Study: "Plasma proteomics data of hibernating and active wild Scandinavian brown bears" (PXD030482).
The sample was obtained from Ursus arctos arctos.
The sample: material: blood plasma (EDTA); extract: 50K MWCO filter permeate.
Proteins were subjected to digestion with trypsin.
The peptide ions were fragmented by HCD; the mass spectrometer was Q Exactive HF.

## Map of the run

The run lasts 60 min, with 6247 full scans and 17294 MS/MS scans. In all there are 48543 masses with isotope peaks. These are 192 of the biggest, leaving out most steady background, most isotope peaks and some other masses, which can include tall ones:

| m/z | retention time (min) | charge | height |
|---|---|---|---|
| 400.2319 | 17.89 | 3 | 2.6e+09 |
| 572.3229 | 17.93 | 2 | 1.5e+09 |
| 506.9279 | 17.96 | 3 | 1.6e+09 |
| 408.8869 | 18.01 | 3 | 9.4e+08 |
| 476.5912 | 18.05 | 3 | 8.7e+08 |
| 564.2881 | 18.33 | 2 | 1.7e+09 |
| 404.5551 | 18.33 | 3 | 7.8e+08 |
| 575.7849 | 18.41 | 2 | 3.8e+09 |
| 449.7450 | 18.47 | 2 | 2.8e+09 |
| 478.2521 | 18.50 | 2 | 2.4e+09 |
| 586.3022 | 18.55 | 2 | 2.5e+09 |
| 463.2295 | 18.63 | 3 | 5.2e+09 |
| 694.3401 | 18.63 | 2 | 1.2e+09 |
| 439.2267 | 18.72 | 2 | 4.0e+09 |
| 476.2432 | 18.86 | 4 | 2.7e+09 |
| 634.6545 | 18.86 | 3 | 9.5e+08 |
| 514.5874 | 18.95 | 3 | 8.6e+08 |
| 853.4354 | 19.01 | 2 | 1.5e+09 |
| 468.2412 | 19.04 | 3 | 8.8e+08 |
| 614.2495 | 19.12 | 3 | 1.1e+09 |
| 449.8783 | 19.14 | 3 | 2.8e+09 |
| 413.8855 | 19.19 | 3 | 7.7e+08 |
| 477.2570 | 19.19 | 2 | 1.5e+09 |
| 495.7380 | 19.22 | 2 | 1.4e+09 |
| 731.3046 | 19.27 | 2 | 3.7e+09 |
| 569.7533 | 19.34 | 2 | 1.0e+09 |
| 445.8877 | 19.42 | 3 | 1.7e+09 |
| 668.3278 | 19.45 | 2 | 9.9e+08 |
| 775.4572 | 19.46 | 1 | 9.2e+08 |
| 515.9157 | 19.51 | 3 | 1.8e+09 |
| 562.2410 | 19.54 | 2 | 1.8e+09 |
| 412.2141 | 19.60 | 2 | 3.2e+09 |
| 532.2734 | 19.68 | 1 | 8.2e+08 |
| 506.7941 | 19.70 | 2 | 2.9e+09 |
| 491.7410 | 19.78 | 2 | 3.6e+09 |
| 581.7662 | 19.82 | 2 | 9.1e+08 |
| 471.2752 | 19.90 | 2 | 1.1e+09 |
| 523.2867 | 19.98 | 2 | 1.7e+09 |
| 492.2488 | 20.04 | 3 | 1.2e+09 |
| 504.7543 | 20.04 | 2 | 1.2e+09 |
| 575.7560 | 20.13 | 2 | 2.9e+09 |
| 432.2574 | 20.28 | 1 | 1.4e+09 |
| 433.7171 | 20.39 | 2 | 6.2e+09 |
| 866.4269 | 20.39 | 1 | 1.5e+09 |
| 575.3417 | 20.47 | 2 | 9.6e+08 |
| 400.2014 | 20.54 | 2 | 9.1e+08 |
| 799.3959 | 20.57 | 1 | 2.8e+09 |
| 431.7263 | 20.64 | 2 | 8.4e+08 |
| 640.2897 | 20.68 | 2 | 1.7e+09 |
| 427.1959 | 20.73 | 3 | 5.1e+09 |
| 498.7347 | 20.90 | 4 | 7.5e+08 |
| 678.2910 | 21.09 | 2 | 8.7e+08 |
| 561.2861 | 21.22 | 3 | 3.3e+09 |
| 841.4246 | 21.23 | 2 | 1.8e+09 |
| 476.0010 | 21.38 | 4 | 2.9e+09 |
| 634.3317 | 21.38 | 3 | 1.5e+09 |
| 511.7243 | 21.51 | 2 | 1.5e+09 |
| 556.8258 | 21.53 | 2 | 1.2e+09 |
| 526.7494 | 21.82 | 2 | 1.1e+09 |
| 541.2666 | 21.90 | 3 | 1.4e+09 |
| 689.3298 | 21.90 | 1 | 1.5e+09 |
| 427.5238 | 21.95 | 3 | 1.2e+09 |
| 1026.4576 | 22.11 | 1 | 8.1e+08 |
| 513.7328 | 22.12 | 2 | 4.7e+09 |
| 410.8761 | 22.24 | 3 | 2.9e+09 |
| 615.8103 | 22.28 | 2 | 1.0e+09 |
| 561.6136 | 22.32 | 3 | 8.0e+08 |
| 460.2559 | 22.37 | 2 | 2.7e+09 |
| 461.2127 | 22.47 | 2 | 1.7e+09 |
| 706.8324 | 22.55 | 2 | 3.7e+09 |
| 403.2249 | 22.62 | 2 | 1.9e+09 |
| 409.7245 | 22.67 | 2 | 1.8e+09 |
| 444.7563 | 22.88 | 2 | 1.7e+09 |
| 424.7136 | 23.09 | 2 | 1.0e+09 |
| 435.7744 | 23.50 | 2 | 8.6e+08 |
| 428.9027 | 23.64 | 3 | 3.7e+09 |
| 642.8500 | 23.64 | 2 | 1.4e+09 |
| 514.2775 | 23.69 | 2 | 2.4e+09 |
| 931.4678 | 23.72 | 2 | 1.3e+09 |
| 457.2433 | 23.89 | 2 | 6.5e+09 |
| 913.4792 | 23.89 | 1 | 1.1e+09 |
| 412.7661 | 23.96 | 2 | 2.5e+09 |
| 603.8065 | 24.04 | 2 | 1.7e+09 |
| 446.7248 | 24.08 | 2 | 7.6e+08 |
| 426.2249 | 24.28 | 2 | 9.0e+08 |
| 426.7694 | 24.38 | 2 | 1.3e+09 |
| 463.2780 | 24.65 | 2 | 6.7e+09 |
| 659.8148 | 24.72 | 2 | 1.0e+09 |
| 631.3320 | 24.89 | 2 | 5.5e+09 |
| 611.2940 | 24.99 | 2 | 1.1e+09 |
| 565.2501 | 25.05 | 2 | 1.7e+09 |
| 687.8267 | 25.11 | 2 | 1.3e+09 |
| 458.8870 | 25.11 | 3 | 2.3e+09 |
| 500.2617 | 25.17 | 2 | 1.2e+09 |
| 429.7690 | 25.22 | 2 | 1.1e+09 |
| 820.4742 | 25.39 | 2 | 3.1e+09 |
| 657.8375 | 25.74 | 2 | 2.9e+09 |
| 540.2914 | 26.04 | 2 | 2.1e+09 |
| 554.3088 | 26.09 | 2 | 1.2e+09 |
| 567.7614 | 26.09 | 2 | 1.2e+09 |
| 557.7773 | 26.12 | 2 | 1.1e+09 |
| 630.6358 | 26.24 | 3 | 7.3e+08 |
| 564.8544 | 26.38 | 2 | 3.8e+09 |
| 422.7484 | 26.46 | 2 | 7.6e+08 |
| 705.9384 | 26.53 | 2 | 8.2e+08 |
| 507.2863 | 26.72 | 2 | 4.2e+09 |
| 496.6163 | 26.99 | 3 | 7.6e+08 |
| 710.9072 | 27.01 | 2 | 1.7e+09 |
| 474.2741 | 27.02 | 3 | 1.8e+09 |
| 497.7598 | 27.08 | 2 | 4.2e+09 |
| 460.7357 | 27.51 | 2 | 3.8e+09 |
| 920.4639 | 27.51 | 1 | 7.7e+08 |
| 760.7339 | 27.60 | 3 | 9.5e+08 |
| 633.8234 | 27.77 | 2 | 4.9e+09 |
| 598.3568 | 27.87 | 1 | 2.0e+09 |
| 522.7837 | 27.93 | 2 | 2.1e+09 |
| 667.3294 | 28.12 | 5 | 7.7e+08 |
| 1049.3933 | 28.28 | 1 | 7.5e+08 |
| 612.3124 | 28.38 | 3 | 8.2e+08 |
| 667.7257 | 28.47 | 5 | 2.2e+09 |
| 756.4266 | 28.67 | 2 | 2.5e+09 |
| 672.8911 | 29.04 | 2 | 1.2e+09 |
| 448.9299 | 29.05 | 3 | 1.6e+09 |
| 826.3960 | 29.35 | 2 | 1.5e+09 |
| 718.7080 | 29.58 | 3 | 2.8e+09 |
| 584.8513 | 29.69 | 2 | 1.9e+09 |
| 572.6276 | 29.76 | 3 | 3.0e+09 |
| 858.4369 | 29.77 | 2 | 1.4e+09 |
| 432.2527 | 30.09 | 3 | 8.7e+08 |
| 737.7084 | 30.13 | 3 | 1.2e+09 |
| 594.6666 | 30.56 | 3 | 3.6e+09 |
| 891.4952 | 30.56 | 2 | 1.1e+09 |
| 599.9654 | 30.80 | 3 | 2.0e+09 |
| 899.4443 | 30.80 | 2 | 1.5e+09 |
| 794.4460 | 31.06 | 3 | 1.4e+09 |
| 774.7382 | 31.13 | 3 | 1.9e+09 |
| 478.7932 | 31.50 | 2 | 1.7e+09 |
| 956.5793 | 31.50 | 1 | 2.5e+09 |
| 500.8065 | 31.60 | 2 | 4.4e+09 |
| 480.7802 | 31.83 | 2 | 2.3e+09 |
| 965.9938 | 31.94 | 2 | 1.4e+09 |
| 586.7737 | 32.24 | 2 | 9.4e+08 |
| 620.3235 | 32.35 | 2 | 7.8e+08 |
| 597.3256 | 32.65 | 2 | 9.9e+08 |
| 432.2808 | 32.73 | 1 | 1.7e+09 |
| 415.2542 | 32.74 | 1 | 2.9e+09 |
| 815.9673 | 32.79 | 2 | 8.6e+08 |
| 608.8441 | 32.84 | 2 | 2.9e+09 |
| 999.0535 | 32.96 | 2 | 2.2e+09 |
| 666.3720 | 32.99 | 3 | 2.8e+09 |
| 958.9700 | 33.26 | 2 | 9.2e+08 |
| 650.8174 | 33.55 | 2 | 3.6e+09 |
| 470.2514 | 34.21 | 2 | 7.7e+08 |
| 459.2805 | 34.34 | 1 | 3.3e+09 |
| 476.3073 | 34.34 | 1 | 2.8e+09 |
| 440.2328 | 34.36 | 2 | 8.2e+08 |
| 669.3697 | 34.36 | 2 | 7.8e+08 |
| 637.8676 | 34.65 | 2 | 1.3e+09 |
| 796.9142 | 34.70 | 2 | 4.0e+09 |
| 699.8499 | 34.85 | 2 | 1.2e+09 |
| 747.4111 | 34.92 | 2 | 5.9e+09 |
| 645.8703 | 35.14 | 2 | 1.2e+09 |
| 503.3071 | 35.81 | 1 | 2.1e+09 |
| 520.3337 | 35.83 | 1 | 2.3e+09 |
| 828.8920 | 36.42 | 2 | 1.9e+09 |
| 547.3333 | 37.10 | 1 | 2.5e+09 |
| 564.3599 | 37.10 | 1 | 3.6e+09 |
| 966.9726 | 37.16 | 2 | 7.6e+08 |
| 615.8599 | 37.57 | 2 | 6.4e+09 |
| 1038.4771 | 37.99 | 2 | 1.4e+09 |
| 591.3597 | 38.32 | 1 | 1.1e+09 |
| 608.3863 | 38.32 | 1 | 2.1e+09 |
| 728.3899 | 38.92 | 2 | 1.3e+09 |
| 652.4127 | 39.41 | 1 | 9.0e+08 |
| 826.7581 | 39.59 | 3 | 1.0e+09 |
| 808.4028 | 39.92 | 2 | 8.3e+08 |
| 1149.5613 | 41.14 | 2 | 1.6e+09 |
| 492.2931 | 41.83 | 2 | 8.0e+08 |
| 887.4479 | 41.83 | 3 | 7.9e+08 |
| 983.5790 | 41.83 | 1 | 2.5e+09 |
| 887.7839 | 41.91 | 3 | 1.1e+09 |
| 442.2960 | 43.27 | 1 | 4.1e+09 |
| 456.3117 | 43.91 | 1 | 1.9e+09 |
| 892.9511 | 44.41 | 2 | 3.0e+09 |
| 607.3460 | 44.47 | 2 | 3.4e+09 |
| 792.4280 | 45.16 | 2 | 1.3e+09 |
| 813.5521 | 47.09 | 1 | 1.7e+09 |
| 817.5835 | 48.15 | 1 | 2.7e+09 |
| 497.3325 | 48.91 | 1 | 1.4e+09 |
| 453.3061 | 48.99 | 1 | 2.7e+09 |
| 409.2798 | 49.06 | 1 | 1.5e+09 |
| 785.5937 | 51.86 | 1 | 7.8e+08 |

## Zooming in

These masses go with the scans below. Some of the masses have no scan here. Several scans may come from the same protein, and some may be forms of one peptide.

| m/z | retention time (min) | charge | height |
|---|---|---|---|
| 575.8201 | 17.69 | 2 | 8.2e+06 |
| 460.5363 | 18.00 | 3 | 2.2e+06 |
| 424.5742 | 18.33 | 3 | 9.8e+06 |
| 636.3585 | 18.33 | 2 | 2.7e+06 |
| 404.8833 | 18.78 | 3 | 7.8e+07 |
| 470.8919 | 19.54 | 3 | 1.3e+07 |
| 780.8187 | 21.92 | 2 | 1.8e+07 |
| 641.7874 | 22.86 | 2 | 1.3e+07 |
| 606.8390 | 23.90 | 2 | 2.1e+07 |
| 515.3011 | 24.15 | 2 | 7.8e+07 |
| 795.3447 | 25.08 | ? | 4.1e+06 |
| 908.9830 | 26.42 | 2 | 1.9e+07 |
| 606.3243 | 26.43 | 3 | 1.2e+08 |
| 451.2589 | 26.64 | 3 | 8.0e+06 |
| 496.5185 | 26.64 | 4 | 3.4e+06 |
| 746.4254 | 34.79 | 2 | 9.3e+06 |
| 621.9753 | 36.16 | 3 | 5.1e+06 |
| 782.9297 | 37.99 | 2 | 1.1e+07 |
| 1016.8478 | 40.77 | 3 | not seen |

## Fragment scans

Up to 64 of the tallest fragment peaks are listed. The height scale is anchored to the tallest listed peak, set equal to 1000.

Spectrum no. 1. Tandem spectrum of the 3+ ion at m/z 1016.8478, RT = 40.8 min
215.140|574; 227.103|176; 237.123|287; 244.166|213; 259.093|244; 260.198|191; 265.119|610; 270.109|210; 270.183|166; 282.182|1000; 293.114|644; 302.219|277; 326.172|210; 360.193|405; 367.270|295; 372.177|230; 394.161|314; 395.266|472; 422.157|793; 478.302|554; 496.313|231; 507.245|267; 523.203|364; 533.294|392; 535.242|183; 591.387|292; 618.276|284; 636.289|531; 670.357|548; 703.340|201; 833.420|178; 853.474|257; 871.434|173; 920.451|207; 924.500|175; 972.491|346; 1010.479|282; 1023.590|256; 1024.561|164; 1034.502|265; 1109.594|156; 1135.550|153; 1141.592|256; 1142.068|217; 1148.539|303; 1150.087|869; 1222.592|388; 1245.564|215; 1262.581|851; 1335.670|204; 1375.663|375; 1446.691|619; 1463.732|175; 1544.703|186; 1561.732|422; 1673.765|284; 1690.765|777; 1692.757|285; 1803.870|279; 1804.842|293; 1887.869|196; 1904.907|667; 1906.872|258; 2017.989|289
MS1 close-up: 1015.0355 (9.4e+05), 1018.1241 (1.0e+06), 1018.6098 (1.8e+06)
Likeliest peptide: ITYEELPAIITIEDAINNNSYHGSELK at M+1
Probability correct: 0.99
Other candidates: none found
Fragment assignments: {"b2": 215.140, "int. TY-28": 237.123, "int. EE": 259.093, "y2": 260.198, "int. TY": 265.119, "int. LPA": 282.182, "int. YE": 293.114, "b3-18": 360.193, "int. EEL": 372.177, "int. TYE": 394.161, "int. LPAI": 395.266, "int. YEE": 422.157, "int. PAIIT": 496.313, "b4": 507.245, "int. TYEE": 523.203, "y5": 533.294, "int. YEEL": 535.242, "b5-18": 618.276, "b5": 636.289, "y6": 670.357, "y7": 833.420, "y8": 920.451, "y9": 1034.502, "y10": 1148.539, "y21^2": 1150.087, "y11-17": 1245.564, "y11": 1262.581, "y24^2": 1335.670, "y12": 1375.663, "y13": 1446.691, "y14-17": 1544.703, "y14": 1561.732, "y15": 1690.765, "y16": 1803.870, "y17-17": 1887.869, "y17": 1904.907, "y18": 2017.989}

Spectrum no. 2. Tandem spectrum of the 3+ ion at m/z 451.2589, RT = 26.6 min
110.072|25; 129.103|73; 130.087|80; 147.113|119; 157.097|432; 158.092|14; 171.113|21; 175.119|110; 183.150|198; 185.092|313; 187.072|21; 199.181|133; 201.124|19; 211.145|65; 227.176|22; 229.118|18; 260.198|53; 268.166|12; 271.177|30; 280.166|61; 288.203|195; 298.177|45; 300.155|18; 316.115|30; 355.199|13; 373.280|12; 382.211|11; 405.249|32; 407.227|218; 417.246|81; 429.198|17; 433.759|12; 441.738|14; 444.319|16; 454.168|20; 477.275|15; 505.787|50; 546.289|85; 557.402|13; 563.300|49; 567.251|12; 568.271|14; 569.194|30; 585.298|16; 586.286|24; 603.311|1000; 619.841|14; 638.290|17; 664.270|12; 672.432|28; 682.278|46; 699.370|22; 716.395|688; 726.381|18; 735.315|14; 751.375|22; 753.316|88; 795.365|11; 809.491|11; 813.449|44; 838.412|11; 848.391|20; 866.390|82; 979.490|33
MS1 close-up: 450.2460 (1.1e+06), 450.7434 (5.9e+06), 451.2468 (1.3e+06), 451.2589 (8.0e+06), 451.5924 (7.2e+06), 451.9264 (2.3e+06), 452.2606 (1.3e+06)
Likeliest peptide: ILDGSGHDIALIK
Probability correct: 0.90
Other candidates: none found
Fragment assignments: {"immonium H": 110.072, "y1-18": 129.103, "y1-17": 130.087, "y1": 147.113, "a2": 199.181, "b2": 227.176, "y2": 260.198, "y3": 373.280, "y7^2": 405.249, "y8^2": 433.759, "y4": 444.319, "y9^2": 477.275, "y10^2": 505.787, "y5": 557.402, "y11^2": 563.300, "y12^2": 619.841, "y6": 672.432, "b8": 795.365, "y7": 809.491, "b10": 979.490}

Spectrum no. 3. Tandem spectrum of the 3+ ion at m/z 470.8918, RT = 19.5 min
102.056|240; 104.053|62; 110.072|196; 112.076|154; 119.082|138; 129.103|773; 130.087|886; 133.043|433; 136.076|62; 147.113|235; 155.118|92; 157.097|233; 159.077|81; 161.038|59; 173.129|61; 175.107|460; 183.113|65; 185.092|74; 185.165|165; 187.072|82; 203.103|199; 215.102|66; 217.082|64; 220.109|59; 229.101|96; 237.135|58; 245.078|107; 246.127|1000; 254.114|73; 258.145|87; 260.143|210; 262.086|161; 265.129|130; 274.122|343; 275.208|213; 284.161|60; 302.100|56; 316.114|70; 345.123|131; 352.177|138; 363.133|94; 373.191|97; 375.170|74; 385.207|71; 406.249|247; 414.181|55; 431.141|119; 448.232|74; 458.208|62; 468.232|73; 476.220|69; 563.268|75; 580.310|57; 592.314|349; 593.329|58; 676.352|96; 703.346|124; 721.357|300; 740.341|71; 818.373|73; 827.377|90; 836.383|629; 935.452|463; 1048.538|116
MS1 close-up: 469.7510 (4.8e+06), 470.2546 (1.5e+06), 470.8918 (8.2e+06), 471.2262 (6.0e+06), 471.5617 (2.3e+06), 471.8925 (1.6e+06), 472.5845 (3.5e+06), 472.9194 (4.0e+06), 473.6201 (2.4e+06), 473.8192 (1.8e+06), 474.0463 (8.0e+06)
Likeliest peptide: TTC[Carbamidomethyl]LVDEGEMKK
Probability correct: 0.99
Other candidates: none found
Fragment assignments: {"immonium E": 102.056, "immonium M": 104.053, "y1-18": 129.103, "y1-17": 130.087, "immonium C(cam)": 133.043, "y1": 147.113, "int. EG-28": 159.077, "a2": 175.107, "b2-18": 185.092, "int. EG": 187.072, "b2": 203.103, "int. VD": 215.102, "int. DE-28": 217.082, "int. DE": 245.078, "int. C[Carbamidomethyl]L-28": 246.127, "int. MK": 260.143, "int. TC[Carbamidomethyl]": 262.086, "int. C[Carbamidomethyl]L": 274.122, "y2": 275.208, "int. DEG": 302.100, "int. EGE": 316.114, "b3-18": 345.123, "y6-18^2": 352.177, "b3": 363.133, "int. C[Carbamidomethyl]LV": 373.191, "int. TC[Carbamidomethyl]L": 375.170, "y3": 406.249, "int. DEGE": 431.141, "b4-18": 458.208, "y8^2": 468.232, "b4": 476.220, "y5": 592.314, "y6-18": 703.346, "y6": 721.357, "y7-18": 818.373, "y7": 836.383, "y8": 935.452, "y9": 1048.538}

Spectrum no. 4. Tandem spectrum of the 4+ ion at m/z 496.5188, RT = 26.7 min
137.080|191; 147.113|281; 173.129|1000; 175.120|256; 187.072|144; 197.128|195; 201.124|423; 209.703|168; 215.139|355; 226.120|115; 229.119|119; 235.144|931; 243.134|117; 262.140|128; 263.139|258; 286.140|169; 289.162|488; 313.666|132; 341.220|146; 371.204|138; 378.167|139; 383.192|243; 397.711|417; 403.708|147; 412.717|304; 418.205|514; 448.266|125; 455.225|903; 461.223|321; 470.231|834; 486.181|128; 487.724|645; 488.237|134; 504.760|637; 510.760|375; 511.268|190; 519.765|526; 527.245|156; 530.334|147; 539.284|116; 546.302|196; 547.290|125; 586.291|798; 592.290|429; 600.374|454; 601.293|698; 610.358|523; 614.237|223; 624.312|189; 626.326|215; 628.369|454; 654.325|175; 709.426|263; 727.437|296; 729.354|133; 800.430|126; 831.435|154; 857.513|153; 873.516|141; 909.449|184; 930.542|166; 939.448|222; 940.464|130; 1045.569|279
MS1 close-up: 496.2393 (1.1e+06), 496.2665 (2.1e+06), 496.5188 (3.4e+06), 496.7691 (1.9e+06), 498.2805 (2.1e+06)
Likeliest peptide: not identified

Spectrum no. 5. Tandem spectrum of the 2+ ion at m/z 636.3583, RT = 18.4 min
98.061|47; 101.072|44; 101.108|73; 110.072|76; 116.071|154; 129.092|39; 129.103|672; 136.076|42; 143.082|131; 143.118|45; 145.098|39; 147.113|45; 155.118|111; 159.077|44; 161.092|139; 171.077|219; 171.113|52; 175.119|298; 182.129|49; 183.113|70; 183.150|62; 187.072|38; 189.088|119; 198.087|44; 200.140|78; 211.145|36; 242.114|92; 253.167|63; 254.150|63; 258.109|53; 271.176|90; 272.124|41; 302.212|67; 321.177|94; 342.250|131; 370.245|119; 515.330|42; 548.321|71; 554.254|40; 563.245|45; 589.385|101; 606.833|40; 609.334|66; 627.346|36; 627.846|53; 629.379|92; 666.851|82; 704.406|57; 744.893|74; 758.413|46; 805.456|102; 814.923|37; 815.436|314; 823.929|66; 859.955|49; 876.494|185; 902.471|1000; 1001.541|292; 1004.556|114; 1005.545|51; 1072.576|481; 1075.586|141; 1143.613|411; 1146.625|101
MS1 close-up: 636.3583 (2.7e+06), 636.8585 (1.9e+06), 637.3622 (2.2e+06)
Likeliest peptide: KAAVSGENAGLVR
Probability correct: 0.99
Other candidates: none found
Fragment assignments: {"a1": 101.108, "int. AA": 143.082, "int. AV-28": 143.118, "int. GE-28": 159.077, "int. AV": 171.113, "y1": 175.119, "b2-18": 182.129, "b2-17": 183.113, "int. GE": 187.072, "b2": 200.140, "b3-18": 253.167, "b3-17": 254.150, "b3": 271.176, "a4": 342.250, "b4": 370.245, "y5": 515.330, "p-18^2": 627.346, "p-17^2": 627.846, "y6": 629.379, "y7": 758.413, "y8": 815.436, "y9": 902.471, "y10": 1001.541, "y11": 1072.576, "y12": 1143.613}

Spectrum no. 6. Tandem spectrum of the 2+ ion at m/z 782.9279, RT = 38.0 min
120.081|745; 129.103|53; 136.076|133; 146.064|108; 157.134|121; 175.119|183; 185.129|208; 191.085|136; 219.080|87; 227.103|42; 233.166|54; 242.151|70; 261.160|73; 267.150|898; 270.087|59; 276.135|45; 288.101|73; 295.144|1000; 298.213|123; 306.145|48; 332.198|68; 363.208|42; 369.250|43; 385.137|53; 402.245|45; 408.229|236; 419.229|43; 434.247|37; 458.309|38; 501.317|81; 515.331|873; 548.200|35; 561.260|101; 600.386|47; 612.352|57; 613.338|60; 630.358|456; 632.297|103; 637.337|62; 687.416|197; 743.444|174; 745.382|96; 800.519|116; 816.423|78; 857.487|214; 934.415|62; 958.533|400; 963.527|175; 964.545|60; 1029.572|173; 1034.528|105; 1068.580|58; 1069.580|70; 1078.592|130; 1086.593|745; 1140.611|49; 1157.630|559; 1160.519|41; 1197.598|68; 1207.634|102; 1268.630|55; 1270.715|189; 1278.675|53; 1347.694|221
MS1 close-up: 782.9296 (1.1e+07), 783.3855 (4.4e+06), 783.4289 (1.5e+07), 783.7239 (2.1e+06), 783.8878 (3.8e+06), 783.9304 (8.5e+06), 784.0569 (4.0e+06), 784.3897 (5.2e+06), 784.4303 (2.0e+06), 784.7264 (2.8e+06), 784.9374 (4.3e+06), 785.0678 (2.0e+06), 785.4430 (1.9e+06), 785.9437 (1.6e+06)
Likeliest peptide: FFLAGATNLN[Deamidated]GGLLR
Probability correct: 0.99
Other candidates: none found
Fragment assignments: {"immonium F": 120.081, "int. LA-28": 157.134, "y1": 175.119, "int. LA": 185.129, "int. FL-28": 233.166, "int. LAG": 242.151, "int. FL": 261.160, "a2": 267.150, "b2": 295.144, "int. FLA": 332.198, "b3": 408.229, "y4": 458.309, "y5": 515.331, "y6-17": 613.338, "y6": 630.358, "y7": 743.444, "y8": 857.487, "y9": 958.533, "y10": 1029.572, "y11-18": 1068.580, "y11-18 isotope": 1069.580, "y11": 1086.593, "y12-17": 1140.611, "y12": 1157.630, "y13": 1270.715}

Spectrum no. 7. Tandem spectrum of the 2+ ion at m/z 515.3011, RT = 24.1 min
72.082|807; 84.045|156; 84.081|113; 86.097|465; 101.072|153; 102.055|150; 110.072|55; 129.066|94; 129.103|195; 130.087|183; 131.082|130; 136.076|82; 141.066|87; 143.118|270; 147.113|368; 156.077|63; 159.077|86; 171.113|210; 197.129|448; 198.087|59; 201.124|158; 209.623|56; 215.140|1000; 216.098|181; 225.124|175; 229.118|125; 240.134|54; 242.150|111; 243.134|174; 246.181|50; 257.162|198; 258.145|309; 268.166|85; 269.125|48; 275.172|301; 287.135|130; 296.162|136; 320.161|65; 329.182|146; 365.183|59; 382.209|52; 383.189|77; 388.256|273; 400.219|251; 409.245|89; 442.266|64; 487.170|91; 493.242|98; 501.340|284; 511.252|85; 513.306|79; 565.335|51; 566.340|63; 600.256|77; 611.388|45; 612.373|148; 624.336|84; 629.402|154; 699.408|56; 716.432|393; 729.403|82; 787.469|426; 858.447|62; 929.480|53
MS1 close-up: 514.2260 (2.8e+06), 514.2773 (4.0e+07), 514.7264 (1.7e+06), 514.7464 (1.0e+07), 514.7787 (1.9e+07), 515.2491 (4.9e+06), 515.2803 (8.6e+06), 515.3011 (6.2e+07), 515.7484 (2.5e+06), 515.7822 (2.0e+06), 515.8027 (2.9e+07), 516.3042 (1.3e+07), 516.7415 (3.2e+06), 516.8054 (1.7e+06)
Likeliest peptide: ELASQLIQK
Probability correct: 0.99
Other candidates: none found
Fragment assignments: {"immonium E-18": 84.045, "immonium K-17": 84.081, "immonium L/I": 86.097, "immonium Q": 101.072, "a1": 102.055, "y1-18": 129.103, "y1-17": 130.087, "int. AS-28": 131.082, "int. AS-18": 141.066, "y1": 147.113, "int. AS": 159.077, "int. SQ-18": 198.087, "a2": 215.140, "int. SQ": 216.098, "b2-18": 225.124, "int. QL": 242.150, "b2": 243.134, "y2-18": 257.162, "y2-17": 258.145, "int. ASQ-18": 269.125, "y2": 275.172, "int. ASQ": 287.135, "b3-18": 296.162, "int. SQL": 329.182, "b4-18": 383.189, "y3": 388.256, "int. LASQ": 400.219, "y8-17^2": 442.266, "y4": 501.340, "b5-18": 511.252, "y5-17": 612.373, "b6-18": 624.336, "y5": 629.402, "y6-17": 699.408, "y6": 716.432, "y7": 787.469}

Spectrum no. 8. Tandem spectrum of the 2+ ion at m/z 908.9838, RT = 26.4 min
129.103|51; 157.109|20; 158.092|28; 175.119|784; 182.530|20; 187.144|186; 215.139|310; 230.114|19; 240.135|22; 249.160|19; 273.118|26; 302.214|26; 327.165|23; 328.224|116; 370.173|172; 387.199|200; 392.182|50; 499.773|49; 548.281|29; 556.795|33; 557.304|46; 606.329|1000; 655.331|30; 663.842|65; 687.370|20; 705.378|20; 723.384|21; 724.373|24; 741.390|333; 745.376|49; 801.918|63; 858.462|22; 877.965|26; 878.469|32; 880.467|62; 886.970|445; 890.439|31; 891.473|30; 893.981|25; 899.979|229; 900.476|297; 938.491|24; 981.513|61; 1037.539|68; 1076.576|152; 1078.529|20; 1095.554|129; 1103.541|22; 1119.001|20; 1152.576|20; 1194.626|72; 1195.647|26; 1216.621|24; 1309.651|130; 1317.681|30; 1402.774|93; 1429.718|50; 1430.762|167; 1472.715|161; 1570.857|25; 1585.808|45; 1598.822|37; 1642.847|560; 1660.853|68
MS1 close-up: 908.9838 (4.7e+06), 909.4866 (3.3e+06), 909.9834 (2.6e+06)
Likeliest peptide: TLIYDVNTRPSGIPDR
Probability correct: 0.99
Other candidates: none found
Fragment assignments: {"y1-18": 157.109, "y1-17": 158.092, "y1": 175.119, "a2": 187.144, "b2": 215.139, "y2-17": 273.118, "b3": 328.224, "y3-17": 370.173, "y3": 387.199, "int. IYD": 392.182, "y9^2": 499.773, "y10-17^2": 548.281, "y10^2": 556.795, "y5": 557.304, "y11^2": 606.329, "y12-17^2": 655.331, "y12^2": 663.842, "b6-18": 687.370, "b6": 705.378, "y7-18": 723.384, "y7": 741.390, "y13^2": 745.376, "y14^2": 801.918, "y15^2": 858.462, "y8-17": 880.467, "p-18^2": 899.979, "p-17^2": 900.476, "y9-17": 981.513, "b9": 1076.576, "y10-17": 1095.554, "y11-17": 1194.626, "y12-17": 1309.651, "b12": 1317.681, "a13": 1402.774, "b13": 1430.762, "y13-17": 1472.715, "y14-17": 1585.808, "b15": 1642.847}

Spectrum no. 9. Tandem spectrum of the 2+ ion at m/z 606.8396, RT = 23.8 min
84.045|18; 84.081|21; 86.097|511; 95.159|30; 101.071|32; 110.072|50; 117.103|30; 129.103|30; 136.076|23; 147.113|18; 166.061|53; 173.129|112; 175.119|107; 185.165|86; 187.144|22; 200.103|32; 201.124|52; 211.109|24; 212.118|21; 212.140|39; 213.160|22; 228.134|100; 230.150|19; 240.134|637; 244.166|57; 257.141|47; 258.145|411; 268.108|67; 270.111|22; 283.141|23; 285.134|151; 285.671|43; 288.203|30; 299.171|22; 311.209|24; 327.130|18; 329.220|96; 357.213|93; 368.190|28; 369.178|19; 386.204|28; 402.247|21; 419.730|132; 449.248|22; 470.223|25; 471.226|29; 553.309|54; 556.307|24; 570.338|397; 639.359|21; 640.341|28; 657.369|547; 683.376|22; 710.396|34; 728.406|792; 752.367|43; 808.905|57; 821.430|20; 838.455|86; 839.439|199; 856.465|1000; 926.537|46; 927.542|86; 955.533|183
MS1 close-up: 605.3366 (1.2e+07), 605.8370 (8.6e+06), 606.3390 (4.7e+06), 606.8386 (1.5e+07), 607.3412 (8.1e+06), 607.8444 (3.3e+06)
Likeliest peptide: GSLVQASPANLR
Probability correct: 0.99
Other candidates: none found
Fragment assignments: {"immonium Q-17": 84.045, "immonium L/I": 86.097, "immonium Q": 101.071, "int. SL-28": 173.129, "y1": 175.119, "int. LV-28": 185.165, "int. QA": 200.103, "int. SL": 201.124, "int. LV": 213.160, "int. VQ": 228.134, "a3": 230.150, "b3-18": 240.134, "b3": 258.145, "int. PAN": 283.141, "y2": 288.203, "int. VQA": 299.171, "a4": 329.220, "b4": 357.213, "int. VQAS": 386.204, "y3": 402.247, "y8-18^2": 419.730, "y5-17": 553.309, "b6": 556.307, "y5": 570.338, "y6-18": 639.359, "y6-17": 640.341, "y6": 657.369, "y7-18": 710.396, "y7": 728.406, "y8-18": 838.455, "y8-17": 839.439, "y8": 856.465, "y9": 955.533}

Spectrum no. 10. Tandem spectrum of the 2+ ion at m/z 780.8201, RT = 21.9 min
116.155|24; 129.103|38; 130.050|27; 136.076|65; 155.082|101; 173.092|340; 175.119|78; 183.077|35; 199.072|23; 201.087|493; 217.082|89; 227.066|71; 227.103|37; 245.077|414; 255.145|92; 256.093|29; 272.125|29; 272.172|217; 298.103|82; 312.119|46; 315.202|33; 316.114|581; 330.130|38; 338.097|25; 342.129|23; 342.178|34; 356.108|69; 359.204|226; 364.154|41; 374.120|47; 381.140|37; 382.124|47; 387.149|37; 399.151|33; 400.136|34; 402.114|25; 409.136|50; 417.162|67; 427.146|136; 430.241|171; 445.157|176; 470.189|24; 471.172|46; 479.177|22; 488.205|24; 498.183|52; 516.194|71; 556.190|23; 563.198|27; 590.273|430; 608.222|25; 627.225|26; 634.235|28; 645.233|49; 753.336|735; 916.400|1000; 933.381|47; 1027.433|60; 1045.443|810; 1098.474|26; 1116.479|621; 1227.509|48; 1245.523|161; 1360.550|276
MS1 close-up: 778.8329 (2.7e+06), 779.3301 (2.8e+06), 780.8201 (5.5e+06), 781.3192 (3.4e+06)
Likeliest peptide: AEDEAEYYC[Carbamidomethyl]ASPR
Probability correct: 0.99
Other candidates: none found
Fragment assignments: {"immonium Y": 136.076, "a2": 173.092, "y1": 175.119, "b2-18": 183.077, "b2": 201.087, "int. ED-28": 217.082, "int. ED-18": 227.066, "int. ED": 245.077, "y2-17": 255.145, "y2": 272.172, "b3-18": 298.103, "int. EAE-18": 312.119, "b3": 316.114, "int. EAE": 330.130, "y3-17": 342.178, "int. EDE-18": 356.108, "y3": 359.204, "int. EDE": 374.120, "a4": 417.162, "b4-18": 427.146, "y4": 430.241, "b4": 445.157, "b5-18": 498.183, "b5": 516.194, "y5": 590.273, "b6-18": 627.225, "b6": 645.233, "y6": 753.336, "y7": 916.400, "y8-18": 1027.433, "y8": 1045.443, "y9-18": 1098.474, "y9": 1116.479, "y10-18": 1227.509, "y10": 1245.523, "y11": 1360.550}

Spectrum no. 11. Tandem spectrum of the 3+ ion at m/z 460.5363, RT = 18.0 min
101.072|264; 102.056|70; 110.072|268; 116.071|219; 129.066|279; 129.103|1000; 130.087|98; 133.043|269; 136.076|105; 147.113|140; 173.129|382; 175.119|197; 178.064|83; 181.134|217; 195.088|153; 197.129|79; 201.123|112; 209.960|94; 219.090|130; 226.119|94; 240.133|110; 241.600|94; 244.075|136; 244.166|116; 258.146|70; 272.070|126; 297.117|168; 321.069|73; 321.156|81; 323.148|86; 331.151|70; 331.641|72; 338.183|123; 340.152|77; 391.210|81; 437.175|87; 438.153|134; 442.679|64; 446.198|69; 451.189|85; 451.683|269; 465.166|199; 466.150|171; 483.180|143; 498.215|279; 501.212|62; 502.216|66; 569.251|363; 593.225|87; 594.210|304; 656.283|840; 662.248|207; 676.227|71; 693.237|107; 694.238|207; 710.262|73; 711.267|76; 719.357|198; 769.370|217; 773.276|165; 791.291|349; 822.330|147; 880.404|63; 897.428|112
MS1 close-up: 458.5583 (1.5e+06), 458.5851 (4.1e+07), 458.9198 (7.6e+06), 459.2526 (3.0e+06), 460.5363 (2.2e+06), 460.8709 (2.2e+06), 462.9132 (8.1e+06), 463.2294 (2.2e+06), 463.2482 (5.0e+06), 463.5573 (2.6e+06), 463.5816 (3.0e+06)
Likeliest peptide: QC[Carbamidomethyl]GHQISAC[Carbamidomethyl]YR
Probability correct: 0.99
Other candidates: none found
Fragment assignments: {"a1": 101.072, "immonium H": 110.072, "immonium C(cam)": 133.043, "immonium Y": 136.076, "y1": 175.119, "b2-17": 272.070, "b5-18^2": 297.117, "y2-17": 321.156, "int. GHQ": 323.148, "y2": 338.183, "b4-18": 465.166, "b4-17": 466.150, "b4": 483.180, "y3": 498.215, "y4": 569.251, "b5-18": 593.225, "b5-17": 594.210, "y5": 656.283, "y6": 769.370, "y7-17": 880.404, "y7": 897.428}

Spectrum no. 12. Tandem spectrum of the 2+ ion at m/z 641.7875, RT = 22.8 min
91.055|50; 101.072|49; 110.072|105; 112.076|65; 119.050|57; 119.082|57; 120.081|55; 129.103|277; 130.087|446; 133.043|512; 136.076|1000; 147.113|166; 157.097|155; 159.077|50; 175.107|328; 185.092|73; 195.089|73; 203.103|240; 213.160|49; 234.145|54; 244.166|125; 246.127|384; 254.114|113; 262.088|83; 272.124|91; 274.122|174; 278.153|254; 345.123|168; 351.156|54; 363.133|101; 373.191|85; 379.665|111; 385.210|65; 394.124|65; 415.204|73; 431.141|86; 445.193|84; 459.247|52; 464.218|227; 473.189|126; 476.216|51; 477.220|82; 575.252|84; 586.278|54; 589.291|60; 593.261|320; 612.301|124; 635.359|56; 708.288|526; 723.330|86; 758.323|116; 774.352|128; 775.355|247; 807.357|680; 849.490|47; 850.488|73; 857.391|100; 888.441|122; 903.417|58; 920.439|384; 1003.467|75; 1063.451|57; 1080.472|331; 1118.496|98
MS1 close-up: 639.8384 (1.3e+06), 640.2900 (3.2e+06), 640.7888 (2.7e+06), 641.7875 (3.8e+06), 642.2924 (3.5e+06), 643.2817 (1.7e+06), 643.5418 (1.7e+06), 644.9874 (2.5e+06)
Against scan 3, the neutral mass is about 128.09 Da lighter. Shared peaks include that scan's b2, b3, b4 and y1. Moved by the same mass: scan 3's y3 to 278.153 (y2 here), y5 to 464.218 (y4 here), y6 to 593.261 (y5 here), y7 to 708.288 (y6 here), y8 to 807.357 (y7 here).
Likeliest peptide: TTC[Carbamidomethyl]LVDEGEMK
Probability correct: 0.99
Other candidates: none found
Fragment assignments: {"y1-18": 129.103, "y1-17": 130.087, "immonium C(cam)": 133.043, "y1": 147.113, "a2": 175.107, "b2-18": 185.092, "b2": 203.103, "int. LV": 213.160, "int. C[Carbamidomethyl]L-28": 246.127, "int. TC[Carbamidomethyl]": 262.088, "int. C[Carbamidomethyl]L": 274.122, "y2": 278.153, "b3-18": 345.123, "b3": 363.133, "int. C[Carbamidomethyl]LV": 373.191, "int. DEGE": 431.141, "y4": 464.218, "b4": 476.216, "y5-18": 575.252, "y5": 593.261, "y6": 708.288, "y7": 807.357, "y8-17": 903.417, "y8": 920.439, "y9-17": 1063.451, "y9": 1080.472}

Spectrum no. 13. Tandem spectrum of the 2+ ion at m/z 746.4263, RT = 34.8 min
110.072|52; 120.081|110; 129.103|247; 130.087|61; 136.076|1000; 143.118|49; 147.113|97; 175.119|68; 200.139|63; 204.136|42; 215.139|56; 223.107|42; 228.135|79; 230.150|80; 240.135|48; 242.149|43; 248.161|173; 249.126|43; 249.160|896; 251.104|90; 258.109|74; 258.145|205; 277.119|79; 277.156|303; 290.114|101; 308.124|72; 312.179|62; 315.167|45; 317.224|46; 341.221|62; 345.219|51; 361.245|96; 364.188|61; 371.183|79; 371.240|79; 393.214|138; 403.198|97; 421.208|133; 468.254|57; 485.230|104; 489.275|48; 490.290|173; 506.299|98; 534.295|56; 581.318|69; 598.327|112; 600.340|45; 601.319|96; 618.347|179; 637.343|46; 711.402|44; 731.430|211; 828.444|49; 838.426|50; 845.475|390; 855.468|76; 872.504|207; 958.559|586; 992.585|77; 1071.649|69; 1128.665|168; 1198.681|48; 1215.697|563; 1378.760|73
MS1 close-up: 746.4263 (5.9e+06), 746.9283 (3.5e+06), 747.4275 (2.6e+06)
Likeliest peptide: IYSGILNLQEITK
Probability correct: 0.99
Other candidates: none found
Fragment assignments: {"y1-18": 129.103, "y1-17": 130.087, "immonium Y": 136.076, "y1": 147.113, "int. LN-28": 200.139, "int. IT": 215.139, "int. YS-28": 223.107, "int. LN": 228.135, "y2-18": 230.150, "int. SGI-18": 240.135, "int. LQ": 242.149, "y2": 248.161, "a2": 249.160, "int. YS": 251.104, "int. QE": 258.109, "int. SGI": 258.145, "b2": 277.156, "int. YSG-18": 290.114, "int. YSG": 308.124, "int. ILN": 341.221, "y3": 361.245, "b3": 364.188, "a4": 393.214, "b4-18": 403.198, "b4": 421.208, "y4": 490.290, "a5": 506.299, "b5": 534.295, "y5-18": 600.340, "y5-17": 601.319, "y5": 618.347, "y6": 731.430, "y7-17": 828.444, "y7": 845.475, "y8": 958.559, "y9": 1071.649, "y10": 1128.665, "y11-17": 1198.681, "y11": 1215.697, "y12": 1378.760}

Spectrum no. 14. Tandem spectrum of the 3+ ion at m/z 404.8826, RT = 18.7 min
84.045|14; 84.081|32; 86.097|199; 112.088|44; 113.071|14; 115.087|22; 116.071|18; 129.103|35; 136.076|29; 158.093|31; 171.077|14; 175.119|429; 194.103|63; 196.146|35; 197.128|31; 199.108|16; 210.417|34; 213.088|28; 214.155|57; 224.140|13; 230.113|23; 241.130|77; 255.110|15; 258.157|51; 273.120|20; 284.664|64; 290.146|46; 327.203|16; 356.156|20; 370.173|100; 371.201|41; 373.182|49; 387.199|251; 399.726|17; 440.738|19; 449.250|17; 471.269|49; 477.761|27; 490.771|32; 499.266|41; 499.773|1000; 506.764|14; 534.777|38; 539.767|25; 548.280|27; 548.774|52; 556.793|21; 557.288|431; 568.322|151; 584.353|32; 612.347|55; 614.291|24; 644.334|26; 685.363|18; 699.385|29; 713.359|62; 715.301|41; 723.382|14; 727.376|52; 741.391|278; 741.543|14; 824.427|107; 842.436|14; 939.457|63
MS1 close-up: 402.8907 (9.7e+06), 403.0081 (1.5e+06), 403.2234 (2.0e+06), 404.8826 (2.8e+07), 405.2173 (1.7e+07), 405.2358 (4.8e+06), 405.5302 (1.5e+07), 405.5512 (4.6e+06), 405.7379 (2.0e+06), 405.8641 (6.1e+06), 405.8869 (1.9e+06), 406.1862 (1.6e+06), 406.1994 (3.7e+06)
Compared with scan 8, the neutral mass is about 604.33 Da lighter. Shared peaks include that scan's y1, y3, y7 and y9^2. Shifted by that mass: that scan's b12 to 713.359 (b7 here).
Likeliest peptide: VN[Deamidated]TRPSGIPDR
Probability correct: 0.99
Other candidates: none found
Fragment assignments: {"immonium L/I": 86.097, "immonium R-17": 112.088, "y1-17": 158.093, "y1": 175.119, "y3^2": 194.103, "int. PD": 213.088, "int. TR": 258.157, "y2-17": 273.120, "y2": 290.146, "y3-17": 370.173, "y7^2": 371.201, "int. N[Deamidated]TR": 373.182, "y3": 387.199, "y8-17^2": 440.738, "y8^2": 449.250, "y9-18^2": 490.771, "y9^2": 499.773, "y10-18^2": 548.280, "y10-17^2": 548.774, "y10^2": 557.288, "y6": 644.334, "a7": 685.363, "b7": 713.359, "y7-18": 723.382, "y7": 741.391}

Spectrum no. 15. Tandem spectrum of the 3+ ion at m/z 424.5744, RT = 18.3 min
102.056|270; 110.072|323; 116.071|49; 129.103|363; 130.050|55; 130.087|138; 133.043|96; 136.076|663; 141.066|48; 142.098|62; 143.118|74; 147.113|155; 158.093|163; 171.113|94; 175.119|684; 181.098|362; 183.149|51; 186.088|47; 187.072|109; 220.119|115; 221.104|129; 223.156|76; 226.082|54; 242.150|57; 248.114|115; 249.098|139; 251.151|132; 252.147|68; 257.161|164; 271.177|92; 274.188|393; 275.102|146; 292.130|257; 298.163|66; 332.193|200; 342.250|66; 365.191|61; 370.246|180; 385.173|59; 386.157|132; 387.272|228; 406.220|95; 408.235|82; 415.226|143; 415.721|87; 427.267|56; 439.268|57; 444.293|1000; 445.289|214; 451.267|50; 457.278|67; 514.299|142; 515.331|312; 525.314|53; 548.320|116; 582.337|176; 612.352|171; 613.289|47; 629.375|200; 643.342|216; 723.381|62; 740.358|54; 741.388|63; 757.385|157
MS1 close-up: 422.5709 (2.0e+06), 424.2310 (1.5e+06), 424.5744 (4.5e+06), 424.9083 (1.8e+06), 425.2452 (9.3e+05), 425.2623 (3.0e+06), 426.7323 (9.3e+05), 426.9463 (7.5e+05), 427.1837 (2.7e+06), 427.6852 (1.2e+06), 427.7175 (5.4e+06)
The same neutral mass as scan 5, in a different charge state and at about the same time. The peaks in common include scan 5's b3, b4, y1, y5 and y6.
Likeliest peptide: KAAVSGENAGLVR
Probability correct: 0.99
Other candidates: none found
Fragment assignments: {"immonium E": 102.056, "int. AV-28": 143.118, "y1-17": 158.093, "int. AV": 171.113, "y1": 175.119, "int. NA": 186.088, "int. GE": 187.072, "int. AAV": 242.150, "y2-17": 257.161, "b3": 271.177, "y2": 274.188, "a4": 342.250, "b4": 370.246, "y3": 387.272, "y4-17": 427.267, "b5-18": 439.268, "y4": 444.293, "b5": 457.278, "b6": 514.299, "y5": 515.331, "y6-17": 612.352, "y6": 629.375, "b7": 643.342, "b8-17": 740.358, "y7-17": 741.388, "b8": 757.385}

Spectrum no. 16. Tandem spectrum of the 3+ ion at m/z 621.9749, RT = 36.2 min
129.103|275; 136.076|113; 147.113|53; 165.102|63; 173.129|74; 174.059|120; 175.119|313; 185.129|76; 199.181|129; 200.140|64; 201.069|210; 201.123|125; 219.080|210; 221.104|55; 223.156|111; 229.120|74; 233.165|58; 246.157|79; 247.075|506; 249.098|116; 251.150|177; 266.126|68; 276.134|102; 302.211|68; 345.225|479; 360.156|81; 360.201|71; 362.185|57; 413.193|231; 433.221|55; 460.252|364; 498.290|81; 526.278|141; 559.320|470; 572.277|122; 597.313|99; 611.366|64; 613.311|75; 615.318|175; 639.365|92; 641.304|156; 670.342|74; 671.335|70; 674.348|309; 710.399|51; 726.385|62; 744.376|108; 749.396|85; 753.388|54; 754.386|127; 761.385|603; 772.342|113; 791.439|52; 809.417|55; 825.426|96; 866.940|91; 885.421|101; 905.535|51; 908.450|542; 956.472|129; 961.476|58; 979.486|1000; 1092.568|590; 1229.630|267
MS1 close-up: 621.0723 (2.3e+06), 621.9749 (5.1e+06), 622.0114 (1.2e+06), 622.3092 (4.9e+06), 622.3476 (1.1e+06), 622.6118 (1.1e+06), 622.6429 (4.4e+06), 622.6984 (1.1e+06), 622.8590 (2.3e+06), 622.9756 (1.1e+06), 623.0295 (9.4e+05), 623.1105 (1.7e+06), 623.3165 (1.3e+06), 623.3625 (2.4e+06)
Likeliest peptide: MDIFQHLAFSDVDVAR
Probability correct: 0.99
Other candidates: none found
Fragment assignments: {"y1": 175.119, "int. LA": 185.129, "int. DI-28": 201.123, "a2": 219.080, "int. HL-28": 223.156, "int. DI": 229.120, "y2": 246.157, "b2": 247.075, "int. HL": 251.150, "int. QH": 266.126, "int. FQ": 276.134, "y3": 345.225, "b3": 360.156, "int. FQH": 413.193, "y4": 460.252, "int. IFQH": 526.278, "y5": 559.320, "y11^2": 615.318, "y12-18^2": 670.342, "y6": 674.348, "y13-17^2": 744.376, "y7": 761.385, "b6": 772.342, "y14^2": 809.417, "y15^2": 866.940, "b7": 885.421, "y8": 908.450, "b8": 956.472, "y9-18": 961.476, "y9": 979.486, "y10": 1092.568, "y11": 1229.630}

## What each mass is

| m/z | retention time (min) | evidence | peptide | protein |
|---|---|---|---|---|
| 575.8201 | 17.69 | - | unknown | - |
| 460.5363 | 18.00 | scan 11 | QC[Carbamidomethyl]GHQISAC[Carbamidomethyl]YR | KLKB1 |
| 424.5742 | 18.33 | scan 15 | KAAVSGENAGLVR | Inter-alpha-trypsin inhibitor heavy chain 1 (A0A452RAD3) |
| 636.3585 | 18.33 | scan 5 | KAAVSGENAGLVR | Inter-alpha-trypsin inhibitor heavy chain 1 (A0A452RAD3) |
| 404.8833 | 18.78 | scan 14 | VN[Deamidated]TRPSGIPDR | Ig-like domain-containing protein (A0A452U3X5) |
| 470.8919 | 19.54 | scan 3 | TTC[Carbamidomethyl]LVDEGEMKK | Inter-alpha-trypsin inhibitor heavy chain 1 (A0A452RAD3) |
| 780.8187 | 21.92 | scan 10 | AEDEAEYYC[Carbamidomethyl]ASPR | Ig-like domain-containing protein (A0A452U3X5) |
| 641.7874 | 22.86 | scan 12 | TTC[Carbamidomethyl]LVDEGEMK | Inter-alpha-trypsin inhibitor heavy chain 1 (A0A452RAD3) |
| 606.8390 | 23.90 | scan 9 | GSLVQASPANLR | Inter-alpha-trypsin inhibitor heavy chain 1 (A0A452RAD3) |
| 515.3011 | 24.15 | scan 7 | ELASQLIQK | Inter-alpha-trypsin inhibitor heavy chain 1 (A0A452RAD3) |
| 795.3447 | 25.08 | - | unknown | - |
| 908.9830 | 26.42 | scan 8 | TLIYDVNTRPSGIPDR | Ig-like domain-containing protein (A0A452U3X5) |
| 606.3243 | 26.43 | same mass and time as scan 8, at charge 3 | TLIYDVNTRPSGIPDR | Ig-like domain-containing protein (A0A452U3X5) |
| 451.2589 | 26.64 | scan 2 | ILDGSGHDIALIK | KLKB1 |
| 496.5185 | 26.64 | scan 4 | unknown | - |
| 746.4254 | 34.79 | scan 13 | IYSGILNLQEITK | KLKB1 |
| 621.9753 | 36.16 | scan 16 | MDIFQHLAFSDVDVAR | KLKB1 |
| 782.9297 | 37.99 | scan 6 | FFLAGATNLN[Deamidated]GGLLR | Inter-alpha-trypsin inhibitor heavy chain 1 (A0A452RAD3) |
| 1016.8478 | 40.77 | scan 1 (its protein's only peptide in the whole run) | ITYEELPAIITIEDAINNNSYHGSELK at M+1 | XDH (rests on one peptide) |

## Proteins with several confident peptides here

- Scans 2, 11, 13 and 16: 4 peptides of Plasma kallikrein (KLKB1, A0A452RK69, Ursus americanus). These scans cover residues 103-113, 203-218, 446-458 and 476-488 of its 634 residues.
- Scans 3, 5, 6, 7, 9, 12 and 15: 6 peptides of Inter-alpha-trypsin inhibitor heavy chain 1 (A0A452RAD3, Ursus americanus). These scans cover residues 124-136, 214-222, 341-352, 361-375 and 537-548 of its 711 residues.
- Scans 8, 10 and 14: 3 peptides of Ig-like domain-containing protein (A0A452U3X5, Ursus maritimus). These scans cover residues 67-82 and 101-113 of its 135 residues.